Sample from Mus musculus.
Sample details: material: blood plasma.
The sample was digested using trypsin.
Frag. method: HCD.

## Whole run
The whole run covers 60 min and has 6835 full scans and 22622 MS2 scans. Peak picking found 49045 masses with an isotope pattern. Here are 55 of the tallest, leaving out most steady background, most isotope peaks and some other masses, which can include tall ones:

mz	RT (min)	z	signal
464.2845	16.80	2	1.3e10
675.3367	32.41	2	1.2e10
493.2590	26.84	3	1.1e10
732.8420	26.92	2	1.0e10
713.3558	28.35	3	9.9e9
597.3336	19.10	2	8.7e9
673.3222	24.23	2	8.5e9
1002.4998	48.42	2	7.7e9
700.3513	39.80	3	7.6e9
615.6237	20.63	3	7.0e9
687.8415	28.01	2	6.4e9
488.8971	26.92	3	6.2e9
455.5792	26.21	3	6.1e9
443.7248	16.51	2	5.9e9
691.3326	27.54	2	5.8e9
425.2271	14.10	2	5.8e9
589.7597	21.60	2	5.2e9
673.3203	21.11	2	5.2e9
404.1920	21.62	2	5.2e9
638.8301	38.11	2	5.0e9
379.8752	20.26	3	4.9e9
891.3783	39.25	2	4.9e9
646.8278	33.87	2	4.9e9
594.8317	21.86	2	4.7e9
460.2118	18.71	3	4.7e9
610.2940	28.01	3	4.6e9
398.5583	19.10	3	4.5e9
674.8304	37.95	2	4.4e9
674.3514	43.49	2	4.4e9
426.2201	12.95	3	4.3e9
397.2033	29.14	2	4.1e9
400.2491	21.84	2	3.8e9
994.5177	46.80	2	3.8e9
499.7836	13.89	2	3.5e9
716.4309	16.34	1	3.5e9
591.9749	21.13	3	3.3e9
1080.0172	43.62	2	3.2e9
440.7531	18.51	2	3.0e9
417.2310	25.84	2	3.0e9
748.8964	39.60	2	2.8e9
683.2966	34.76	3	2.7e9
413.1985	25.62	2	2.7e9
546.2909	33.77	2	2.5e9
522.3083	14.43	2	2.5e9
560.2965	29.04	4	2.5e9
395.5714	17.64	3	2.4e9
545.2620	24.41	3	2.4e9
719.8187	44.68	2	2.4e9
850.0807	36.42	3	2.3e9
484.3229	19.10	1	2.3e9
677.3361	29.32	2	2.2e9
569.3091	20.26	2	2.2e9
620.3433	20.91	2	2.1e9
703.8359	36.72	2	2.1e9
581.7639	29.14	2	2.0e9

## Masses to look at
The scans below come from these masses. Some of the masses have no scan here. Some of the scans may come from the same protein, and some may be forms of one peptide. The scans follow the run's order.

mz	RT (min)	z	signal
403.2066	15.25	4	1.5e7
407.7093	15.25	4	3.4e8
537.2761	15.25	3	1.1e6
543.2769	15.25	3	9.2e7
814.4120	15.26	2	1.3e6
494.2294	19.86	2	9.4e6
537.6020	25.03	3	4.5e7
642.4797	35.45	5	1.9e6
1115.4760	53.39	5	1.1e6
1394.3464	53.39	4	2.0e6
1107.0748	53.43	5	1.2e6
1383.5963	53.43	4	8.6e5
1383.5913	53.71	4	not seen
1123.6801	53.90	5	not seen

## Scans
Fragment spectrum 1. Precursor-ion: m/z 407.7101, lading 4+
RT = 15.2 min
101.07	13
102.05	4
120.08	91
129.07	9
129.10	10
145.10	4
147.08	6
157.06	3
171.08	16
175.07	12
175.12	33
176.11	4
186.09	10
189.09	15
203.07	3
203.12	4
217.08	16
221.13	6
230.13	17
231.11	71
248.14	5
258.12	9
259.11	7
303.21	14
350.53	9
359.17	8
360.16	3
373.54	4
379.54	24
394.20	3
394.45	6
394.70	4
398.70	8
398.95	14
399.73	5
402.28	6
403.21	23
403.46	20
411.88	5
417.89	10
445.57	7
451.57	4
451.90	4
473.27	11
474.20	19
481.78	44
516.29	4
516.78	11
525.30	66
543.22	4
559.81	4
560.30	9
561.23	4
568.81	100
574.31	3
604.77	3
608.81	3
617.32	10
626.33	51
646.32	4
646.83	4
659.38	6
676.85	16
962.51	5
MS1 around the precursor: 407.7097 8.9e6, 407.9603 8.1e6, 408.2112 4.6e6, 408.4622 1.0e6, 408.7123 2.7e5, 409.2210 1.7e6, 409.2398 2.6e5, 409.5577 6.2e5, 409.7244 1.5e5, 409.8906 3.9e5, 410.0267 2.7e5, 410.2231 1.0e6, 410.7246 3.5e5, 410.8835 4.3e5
Best candidate: QFTDSSFREQVKR
Confidence: high
Not ruled out: none in contention
Source protein: Ceruloplasmin (Cp, Q61147)
Peaks accounted for:
101.07	13 a1+
102.05	4 immonium E
120.08	91 immonium F
129.07	9 none
129.10	10 none
145.10	4 none
147.08	6 internal SS-CO
157.06	3 internal SS-H2O
171.08	16 none
175.07	12 internal SS
175.12	33 y1+
176.11	4 none
186.09	10 none
189.09	15 internal TD-CO
203.07	3 internal DS
203.12	4 none
217.08	16 internal TD
221.13	6 none
230.13	17 none
231.11	71 none
248.14	5 a2+
258.12	9 b2-H2O+
259.11	7 b2-NH3+
303.21	14 y2+
350.53	9 y8+++
359.17	8 b3-H2O+
360.16	3 b3-NH3+
373.54	4 none
379.54	24 y9+++
394.20	3 none
394.45	6 none
394.70	4 none
398.70	8 none
398.95	14 none
399.73	5 y6-NH3++
402.28	6 y3+
403.21	23 prec-H2O++++
403.46	20 prec-NH3++++
411.88	5 none
417.89	10 y10+++
445.57	7 none
451.57	4 y11+++
451.90	4 y11+++ M+1
473.27	11 y7-NH3++
474.20	19 b4-H2O+
481.78	44 y7++
516.29	4 y8-H2O++
516.78	11 y8-NH3++
525.30	66 y8++
543.22	4 none
559.81	4 y9-H2O++
560.30	9 y9-NH3++
561.23	4 b5-H2O+
568.81	100 y9++
574.31	3 none
604.77	3 b10-H2O++
608.81	3 none
617.32	10 y10-H2O++
626.33	51 y10++
646.32	4 none
646.83	4 none
659.38	6 y5+
676.85	16 y11++
962.51	5 none

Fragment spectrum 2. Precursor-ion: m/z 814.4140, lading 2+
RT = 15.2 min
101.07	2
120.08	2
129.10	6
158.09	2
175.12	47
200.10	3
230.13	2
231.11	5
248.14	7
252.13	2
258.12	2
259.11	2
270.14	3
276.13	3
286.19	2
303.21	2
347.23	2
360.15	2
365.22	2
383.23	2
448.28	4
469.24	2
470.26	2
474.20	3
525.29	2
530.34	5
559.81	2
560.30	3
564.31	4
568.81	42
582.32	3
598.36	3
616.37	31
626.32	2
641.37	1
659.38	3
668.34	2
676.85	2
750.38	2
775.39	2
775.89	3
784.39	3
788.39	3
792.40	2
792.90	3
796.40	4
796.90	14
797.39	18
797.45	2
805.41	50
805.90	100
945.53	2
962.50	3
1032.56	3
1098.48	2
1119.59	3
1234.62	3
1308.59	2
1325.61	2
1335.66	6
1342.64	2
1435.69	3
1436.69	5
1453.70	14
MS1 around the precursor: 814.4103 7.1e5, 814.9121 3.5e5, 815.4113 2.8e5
Same neutral mass as scan 1, in a different charge state and at about the same time. Shared peaks include scan 1's y1+, y2+, y5+, y8++, y9++, y10++ and y11++.
Best candidate: QFTDSSFREQVKR
Confidence: high
Not ruled out: none in contention
Source protein: Ceruloplasmin (Cp, Q61147)
Peaks accounted for:
101.07	2 a1+
120.08	2 immonium F
129.10	6 none
158.09	2 y1-NH3+
175.12	47 y1+
200.10	3 none
230.13	2 none
231.11	5 none
248.14	7 a2+
252.13	2 none
258.12	2 b2-H2O+
259.11	2 b2-NH3+
270.14	3 none
276.13	3 b2+
286.19	2 y2-NH3+
303.21	2 y2+
347.23	2 none
360.15	2 b3-NH3+
365.22	2 none
383.23	2 none
448.28	4 none
469.24	2 none
470.26	2 none
474.20	3 b4-H2O+
525.29	2 y8++
530.34	5 y4+
559.81	2 y9-H2O++
560.30	3 y9-NH3++
564.31	4 none
568.81	42 y9++
582.32	3 none
598.36	3 none
616.37	31 none
626.32	2 y10++
641.37	1 y5-H2O+
659.38	3 y5+
668.34	2 y11-NH3++
676.85	2 y11++
750.38	2 y12++
775.39	2 none
775.89	3 none
784.39	3 none
788.39	3 none
792.40	2 none
792.90	3 none
796.40	4 none
796.90	14 none
797.39	18 none
797.45	2 none
805.41	50 prec-H2O++
805.90	100 prec-NH3++
945.53	2 y7-NH3+
962.50	3 none
1032.56	3 y8-NH3+
1098.48	2 b9+
1119.59	3 y9-NH3+
1234.62	3 y10-NH3+
1308.59	2 b11-NH3+
1325.61	2 b11+
1335.66	6 y11-NH3+
1342.64	2 none
1435.69	3 b12-H2O+
1436.69	5 b12-NH3+
1453.70	14 b12+

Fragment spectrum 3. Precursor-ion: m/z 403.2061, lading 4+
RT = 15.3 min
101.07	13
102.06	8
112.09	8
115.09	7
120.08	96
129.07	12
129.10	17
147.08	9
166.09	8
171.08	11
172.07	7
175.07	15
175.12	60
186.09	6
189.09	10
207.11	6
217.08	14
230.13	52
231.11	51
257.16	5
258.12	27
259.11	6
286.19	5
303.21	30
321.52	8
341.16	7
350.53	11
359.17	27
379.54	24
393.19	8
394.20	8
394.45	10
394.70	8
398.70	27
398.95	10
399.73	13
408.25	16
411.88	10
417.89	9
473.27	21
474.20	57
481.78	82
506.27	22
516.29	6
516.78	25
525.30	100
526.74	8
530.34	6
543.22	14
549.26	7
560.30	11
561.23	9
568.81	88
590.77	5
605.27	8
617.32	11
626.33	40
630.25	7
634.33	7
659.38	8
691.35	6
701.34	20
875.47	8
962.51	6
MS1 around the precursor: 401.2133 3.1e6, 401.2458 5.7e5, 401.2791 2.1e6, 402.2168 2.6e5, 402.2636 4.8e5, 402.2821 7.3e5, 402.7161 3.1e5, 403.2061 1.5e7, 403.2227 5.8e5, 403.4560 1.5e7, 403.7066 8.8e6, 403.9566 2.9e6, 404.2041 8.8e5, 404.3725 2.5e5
Compared with scan 1, this peptide measures about 18.02 Da lighter. Shared peaks include that scan's y5+, y7++, y8++, y8+++, y9++, y9+++, y10++ and y10+++.
Best candidate: QFT(-h2o)DSSFREQVKR
Confidence: medium
Not ruled out: QFTD(-h2o)SSFREQVKR - very low
Source protein: Ceruloplasmin (Cp, Q61147)
Peaks accounted for under the best match:
101.07	13 a1+
102.06	8 immonium E
112.09	8 immonium R-NH3
115.09	7 none
120.08	96 immonium F
129.07	12 none
129.10	17 none
147.08	9 internal SS-CO
166.09	8 none
171.08	11 none
172.07	7 none
175.07	15 internal SS
175.12	60 y1+
186.09	6 none
189.09	10 none
207.11	6 none
217.08	14 none
230.13	52 none
231.11	51 internal FT(-h2o)
257.16	5 y4-NH3++
258.12	27 b2-H2O+
259.11	6 b2-NH3+
286.19	5 y2-NH3+
303.21	30 y2+
321.52	8 y7+++
341.16	7 b3-H2O+
350.53	11 y8+++
359.17	27 b3+
379.54	24 y9+++
393.19	8 none
394.20	8 none
394.45	10 none
394.70	8 none
398.70	27 prec-H2O++++
398.95	10 prec-NH3++++
399.73	13 y6-NH3++
408.25	16 y6++
411.88	10 none
417.89	9 y10+++
473.27	21 y7-NH3++
474.20	57 b4+
481.78	82 y7++
506.27	22 none
516.29	6 y8-H2O++
516.78	25 y8-NH3++
525.30	100 y8++
526.74	8 none
530.34	6 y4+
543.22	14 b5-H2O+
549.26	7 none
560.30	11 none
561.23	9 b5+
568.81	88 y9++
590.77	5 none
605.27	8 none
617.32	11 y10-H2O++
626.33	40 y10++
630.25	7 b6-H2O+
634.33	7 none
659.38	8 y5+
691.35	6 none
701.34	20 none
875.47	8 none
962.51	6 none

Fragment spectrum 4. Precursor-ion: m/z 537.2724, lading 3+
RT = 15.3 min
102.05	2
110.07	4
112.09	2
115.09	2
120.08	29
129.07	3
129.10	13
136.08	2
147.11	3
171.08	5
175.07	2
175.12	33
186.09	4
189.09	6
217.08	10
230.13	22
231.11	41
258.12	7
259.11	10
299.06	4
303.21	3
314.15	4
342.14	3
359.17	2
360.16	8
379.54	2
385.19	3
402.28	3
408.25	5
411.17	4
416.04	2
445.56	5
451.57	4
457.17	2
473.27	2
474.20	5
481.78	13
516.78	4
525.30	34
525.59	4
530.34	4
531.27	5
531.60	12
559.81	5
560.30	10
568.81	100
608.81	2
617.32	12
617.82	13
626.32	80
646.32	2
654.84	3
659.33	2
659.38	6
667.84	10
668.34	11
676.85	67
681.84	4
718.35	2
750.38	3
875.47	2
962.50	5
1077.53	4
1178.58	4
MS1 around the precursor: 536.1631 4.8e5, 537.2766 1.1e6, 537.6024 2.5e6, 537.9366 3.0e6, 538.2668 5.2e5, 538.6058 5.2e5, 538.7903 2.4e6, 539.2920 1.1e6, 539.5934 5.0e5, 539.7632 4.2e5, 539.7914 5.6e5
Best candidate: not identified

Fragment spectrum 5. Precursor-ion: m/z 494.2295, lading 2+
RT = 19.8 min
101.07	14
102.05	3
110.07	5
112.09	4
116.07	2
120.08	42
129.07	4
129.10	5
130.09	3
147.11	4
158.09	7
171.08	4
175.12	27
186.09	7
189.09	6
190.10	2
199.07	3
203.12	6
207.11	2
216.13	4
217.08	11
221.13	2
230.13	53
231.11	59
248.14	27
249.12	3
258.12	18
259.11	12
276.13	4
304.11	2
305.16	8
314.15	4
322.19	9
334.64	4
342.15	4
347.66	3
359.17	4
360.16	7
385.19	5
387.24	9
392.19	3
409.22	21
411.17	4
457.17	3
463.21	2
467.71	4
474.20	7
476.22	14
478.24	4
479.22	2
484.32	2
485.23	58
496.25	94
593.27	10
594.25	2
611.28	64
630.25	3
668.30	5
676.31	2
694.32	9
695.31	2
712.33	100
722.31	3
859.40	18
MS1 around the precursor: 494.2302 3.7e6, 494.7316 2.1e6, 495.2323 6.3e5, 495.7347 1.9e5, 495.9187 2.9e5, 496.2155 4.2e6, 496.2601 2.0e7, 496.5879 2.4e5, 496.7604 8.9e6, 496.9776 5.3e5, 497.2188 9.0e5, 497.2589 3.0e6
Best candidate: QFTDSSFR
Confidence: high
Not ruled out: none in contention
Source protein: Ceruloplasmin (Cp, Q61147)
Peaks accounted for:
101.07	14 a1+
102.05	3 none
110.07	5 none
112.09	4 immonium R-NH3
116.07	2 none
120.08	42 immonium F
129.07	4 none
129.10	5 none
130.09	3 none
147.11	4 none
158.09	7 y1-NH3+
171.08	4 none
175.12	27 y1+
186.09	7 none
189.09	6 internal TD-CO
190.10	2 none
199.07	3 internal TD-H2O
203.12	6 none
207.11	2 none
216.13	4 none
217.08	11 internal TD
221.13	2 internal FT-CO
230.13	53 none
231.11	59 internal FT-H2O
248.14	27 a2+
249.12	3 internal FT
258.12	18 b2-H2O+
259.11	12 b2-NH3+
276.13	4 b2+
304.11	2 internal TDS
305.16	8 y2-NH3+
314.15	4 none
322.19	9 y2+
334.64	4 none
342.15	4 none
347.66	3 y6-H2O++
359.17	4 b3-H2O+
360.16	7 b3-NH3+
385.19	5 none
387.24	9 none
392.19	3 y3-NH3+
409.22	21 y3+
411.17	4 none
457.17	3 none
463.21	2 none
467.71	4 none
474.20	7 b4-H2O+
476.22	14 none
478.24	4 y4-H2O+
479.22	2 y4-NH3+
484.32	2 none
485.23	58 prec-H2O++
496.25	94 y4+
593.27	10 y5-H2O+
594.25	2 y5-NH3+
611.28	64 y5+
630.25	3 none
668.30	5 none
676.31	2 none
694.32	9 y6-H2O+
695.31	2 none
712.33	100 y6+
722.31	3 none
859.40	18 y7+

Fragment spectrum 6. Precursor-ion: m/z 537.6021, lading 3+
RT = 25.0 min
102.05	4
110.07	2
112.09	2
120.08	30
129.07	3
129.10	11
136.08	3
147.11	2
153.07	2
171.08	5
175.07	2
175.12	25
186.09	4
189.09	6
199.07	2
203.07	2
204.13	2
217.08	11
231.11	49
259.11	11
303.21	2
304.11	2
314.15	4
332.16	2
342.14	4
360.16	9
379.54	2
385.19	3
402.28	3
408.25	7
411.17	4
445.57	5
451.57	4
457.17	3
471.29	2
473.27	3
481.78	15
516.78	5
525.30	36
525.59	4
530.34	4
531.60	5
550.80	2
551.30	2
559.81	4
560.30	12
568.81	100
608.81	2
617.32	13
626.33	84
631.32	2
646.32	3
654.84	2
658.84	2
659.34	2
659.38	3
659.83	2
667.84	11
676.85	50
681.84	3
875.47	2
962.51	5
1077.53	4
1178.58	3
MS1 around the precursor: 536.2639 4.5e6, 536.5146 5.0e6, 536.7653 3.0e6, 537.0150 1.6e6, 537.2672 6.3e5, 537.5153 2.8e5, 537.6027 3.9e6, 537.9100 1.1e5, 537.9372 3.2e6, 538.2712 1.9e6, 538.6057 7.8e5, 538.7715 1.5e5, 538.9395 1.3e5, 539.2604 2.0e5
Compared with scan 1, this peptide measures about 17.03 Da lighter. Shared peaks include that scan's y3+, y5+, y7++, y8++, y9++, y10++, y11++ and y11+++.
Best candidate: (pyro)-QFTDSSFREQVKR
Confidence: high
Not ruled out: none in contention
Source protein: Ceruloplasmin (Cp, Q61147)
Peaks accounted for:
102.05	4 immonium E
110.07	2 none
112.09	2 immonium R-NH3
120.08	30 immonium F
129.07	3 none
129.10	11 none
136.08	3 none
147.11	2 none
153.07	2 none
171.08	5 none
175.07	2 internal SS
175.12	25 y1+
186.09	4 none
189.09	6 internal TD-CO
199.07	2 internal TD-H2O
203.07	2 internal DS
204.13	2 none
217.08	11 internal TD
231.11	49 a2+
259.11	11 b2+
303.21	2 y2+
304.11	2 internal TDS
314.15	4 none
332.16	2 a3+
342.14	4 b3-H2O+
360.16	9 b3+
379.54	2 none
385.19	3 none
402.28	3 y3+
408.25	7 y6++
411.17	4 none
445.57	5 none
451.57	4 y11+++
457.17	3 b4-H2O+
471.29	2 none
473.27	3 y7-NH3++
481.78	15 y7++
516.78	5 y8-NH3++
525.30	36 y8++
525.59	4 none
530.34	4 y4+
531.60	5 prec-H2O+++
550.80	2 none
551.30	2 none
559.81	4 y9-H2O++
560.30	12 y9-NH3++
568.81	100 y9++
608.81	2 none
617.32	13 y10-H2O++
626.33	84 y10++
631.32	2 none
646.32	3 none
654.84	2 none
658.84	2 none
659.34	2 none
659.38	3 y5+
659.83	2 none
667.84	11 y11-H2O++
676.85	50 y11++
681.84	3 none
875.47	2 none
962.51	5 none
1077.53	4 none
1178.58	3 none

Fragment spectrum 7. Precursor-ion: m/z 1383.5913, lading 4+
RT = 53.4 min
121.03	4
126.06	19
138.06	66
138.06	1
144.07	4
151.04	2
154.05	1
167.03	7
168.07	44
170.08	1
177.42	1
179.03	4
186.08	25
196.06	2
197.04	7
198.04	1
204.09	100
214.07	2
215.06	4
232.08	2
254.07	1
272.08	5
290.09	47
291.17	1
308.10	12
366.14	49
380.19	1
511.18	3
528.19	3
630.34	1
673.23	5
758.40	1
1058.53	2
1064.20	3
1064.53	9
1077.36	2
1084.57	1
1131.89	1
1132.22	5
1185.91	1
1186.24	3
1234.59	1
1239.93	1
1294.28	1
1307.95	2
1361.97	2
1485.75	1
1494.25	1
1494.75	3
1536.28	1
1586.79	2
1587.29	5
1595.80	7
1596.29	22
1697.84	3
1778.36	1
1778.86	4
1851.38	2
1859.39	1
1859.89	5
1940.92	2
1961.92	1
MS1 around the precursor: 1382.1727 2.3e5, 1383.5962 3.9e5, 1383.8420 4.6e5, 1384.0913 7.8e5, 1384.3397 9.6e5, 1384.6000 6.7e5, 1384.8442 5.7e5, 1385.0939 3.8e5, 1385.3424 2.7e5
Best candidate: ELHHLQEQN(HexNAc4Hex5NeuGc3)VSNVFLDKEEFFIGSK
Confidence: fairly high
Not ruled out: none in contention
Source protein: Ceruloplasmin (Cp, Q61147)
Peaks accounted for:
121.03	4 none
126.06	19 none
138.06	66 HexNAc fragment oxonium
138.06	1 none
144.07	4 HexNAc fragment oxonium
151.04	2 none
154.05	1 none
167.03	7 none
168.07	44 HexNAc-2H2O oxonium
170.08	1 none
177.42	1 none
179.03	4 none
186.08	25 HexNAc-H2O oxonium
196.06	2 none
197.04	7 none
198.04	1 none
204.09	100 HexNAc oxonium
214.07	2 none
215.06	4 none
232.08	2 none
254.07	1 none
272.08	5 none
290.09	47 NeuGc-H2O oxonium
291.17	1 y3+
308.10	12 NeuGc oxonium
366.14	49 HexHexNAc oxonium
380.19	1 b3+
511.18	3 none
528.19	3 Hex2HexNAc oxonium
630.34	1 b5+
673.23	5 none
758.40	1 b6+
1058.53	2 none
1064.20	3 Y1+++
1064.53	9 Y1+++ M+1
1077.36	2 none
1084.57	1 y9+
1131.89	1 Y2+++
1132.22	5 Y2+++ M+1
1185.91	1 Y3+++
1186.24	3 Y3+++ M+1
1234.59	1 none
1239.93	1 Y4+++
1294.28	1 none
1307.95	2 none
1361.97	2 none
1485.75	1 none
1494.25	1 Y0++
1494.75	3 Y0++ M+1
1536.28	1 none
1586.79	2 none
1587.29	5 none
1595.80	7 Y1++
1596.29	22 Y1++ M+1
1697.84	3 none
1778.36	1 Y3++
1778.86	4 Y3++ M+1
1851.38	2 none
1859.39	1 Y4++
1859.89	5 Y4++ M+1
1940.92	2 none
1961.92	1 none

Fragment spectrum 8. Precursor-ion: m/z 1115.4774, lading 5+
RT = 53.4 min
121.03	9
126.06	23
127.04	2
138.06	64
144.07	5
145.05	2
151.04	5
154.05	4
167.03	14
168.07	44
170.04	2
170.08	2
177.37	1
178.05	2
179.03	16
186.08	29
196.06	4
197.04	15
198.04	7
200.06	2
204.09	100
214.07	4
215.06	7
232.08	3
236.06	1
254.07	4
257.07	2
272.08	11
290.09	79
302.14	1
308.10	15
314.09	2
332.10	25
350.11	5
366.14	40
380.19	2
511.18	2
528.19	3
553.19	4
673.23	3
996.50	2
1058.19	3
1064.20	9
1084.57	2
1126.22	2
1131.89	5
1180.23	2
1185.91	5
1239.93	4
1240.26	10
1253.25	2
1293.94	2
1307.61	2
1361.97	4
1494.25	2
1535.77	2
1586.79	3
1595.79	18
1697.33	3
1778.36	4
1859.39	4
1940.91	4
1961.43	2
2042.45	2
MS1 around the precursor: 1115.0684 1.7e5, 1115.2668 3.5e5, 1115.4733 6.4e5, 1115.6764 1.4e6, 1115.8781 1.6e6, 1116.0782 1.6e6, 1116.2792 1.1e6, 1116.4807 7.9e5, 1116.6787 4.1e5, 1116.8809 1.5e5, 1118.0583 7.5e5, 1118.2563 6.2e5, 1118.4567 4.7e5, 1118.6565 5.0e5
Best candidate: unidentified

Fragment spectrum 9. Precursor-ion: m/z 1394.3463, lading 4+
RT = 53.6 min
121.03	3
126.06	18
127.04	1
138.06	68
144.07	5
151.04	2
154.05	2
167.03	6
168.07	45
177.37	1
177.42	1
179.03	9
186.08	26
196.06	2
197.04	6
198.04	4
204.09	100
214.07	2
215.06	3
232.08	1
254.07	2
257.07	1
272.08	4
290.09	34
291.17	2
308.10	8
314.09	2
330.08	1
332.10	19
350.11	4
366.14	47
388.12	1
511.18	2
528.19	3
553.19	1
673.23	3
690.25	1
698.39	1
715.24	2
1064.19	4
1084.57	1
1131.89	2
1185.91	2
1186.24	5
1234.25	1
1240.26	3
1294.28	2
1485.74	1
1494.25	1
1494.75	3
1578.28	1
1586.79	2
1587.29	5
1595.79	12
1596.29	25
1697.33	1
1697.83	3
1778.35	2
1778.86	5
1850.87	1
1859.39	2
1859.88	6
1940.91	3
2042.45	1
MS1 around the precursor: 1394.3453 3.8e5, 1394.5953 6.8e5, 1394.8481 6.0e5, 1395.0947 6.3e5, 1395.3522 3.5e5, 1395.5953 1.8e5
Best candidate: unassigned

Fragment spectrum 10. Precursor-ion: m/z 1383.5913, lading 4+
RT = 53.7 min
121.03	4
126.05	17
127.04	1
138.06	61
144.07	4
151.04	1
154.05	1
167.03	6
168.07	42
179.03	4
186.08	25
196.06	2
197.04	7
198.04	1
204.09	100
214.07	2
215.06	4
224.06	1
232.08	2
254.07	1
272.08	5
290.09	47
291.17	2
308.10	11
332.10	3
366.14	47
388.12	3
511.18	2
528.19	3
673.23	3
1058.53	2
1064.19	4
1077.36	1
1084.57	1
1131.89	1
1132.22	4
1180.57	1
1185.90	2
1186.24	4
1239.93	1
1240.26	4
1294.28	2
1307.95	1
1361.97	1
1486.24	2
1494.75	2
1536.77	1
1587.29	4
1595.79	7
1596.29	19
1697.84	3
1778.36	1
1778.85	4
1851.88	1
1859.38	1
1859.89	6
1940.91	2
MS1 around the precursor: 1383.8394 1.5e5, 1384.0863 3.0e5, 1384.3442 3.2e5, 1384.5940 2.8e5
Best candidate: unidentified

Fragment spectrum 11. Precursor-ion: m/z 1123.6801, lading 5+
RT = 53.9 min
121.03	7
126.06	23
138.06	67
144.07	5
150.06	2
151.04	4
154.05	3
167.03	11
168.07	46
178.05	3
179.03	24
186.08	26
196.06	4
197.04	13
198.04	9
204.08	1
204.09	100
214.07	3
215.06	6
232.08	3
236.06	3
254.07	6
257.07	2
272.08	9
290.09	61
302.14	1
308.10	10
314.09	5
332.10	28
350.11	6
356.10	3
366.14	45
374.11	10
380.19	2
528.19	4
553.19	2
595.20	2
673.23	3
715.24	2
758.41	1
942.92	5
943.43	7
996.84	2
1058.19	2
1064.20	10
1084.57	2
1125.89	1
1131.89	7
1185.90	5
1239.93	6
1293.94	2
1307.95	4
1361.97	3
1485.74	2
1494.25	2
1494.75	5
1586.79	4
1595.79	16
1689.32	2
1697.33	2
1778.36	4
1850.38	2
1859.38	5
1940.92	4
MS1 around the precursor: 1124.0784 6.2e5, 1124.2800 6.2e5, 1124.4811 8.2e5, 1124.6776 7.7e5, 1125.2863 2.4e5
Best candidate: no confident match

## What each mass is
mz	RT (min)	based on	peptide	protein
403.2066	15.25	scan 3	QFT(-h2o)DSSFREQVKR (site uncertain)	Cp
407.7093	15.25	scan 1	QFTDSSFREQVKR	Cp
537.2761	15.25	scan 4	not assigned	-
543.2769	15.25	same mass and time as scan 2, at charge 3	QFTDSSFREQVKR	Cp
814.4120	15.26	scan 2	QFTDSSFREQVKR	Cp
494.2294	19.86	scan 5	QFTDSSFR	Cp
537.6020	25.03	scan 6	(pyro)-QFTDSSFREQVKR	Cp
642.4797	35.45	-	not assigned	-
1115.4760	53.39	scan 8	not assigned	-
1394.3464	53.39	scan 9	not assigned	-
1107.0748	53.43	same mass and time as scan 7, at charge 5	ELHHLQEQN(HexNAc4Hex5NeuGc3)VSNVFLDKEEFFIGSK	Cp
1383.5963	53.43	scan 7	ELHHLQEQN(HexNAc4Hex5NeuGc3)VSNVFLDKEEFFIGSK	Cp
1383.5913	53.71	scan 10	not assigned	-
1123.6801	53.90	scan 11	not assigned	-

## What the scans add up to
- Scans 1, 2, 3, 5, 6 and 7: 3 peptides of Ceruloplasmin (Cp, Q61147). These scans cover residues 749-773 and 781-793 of its 1061 residues.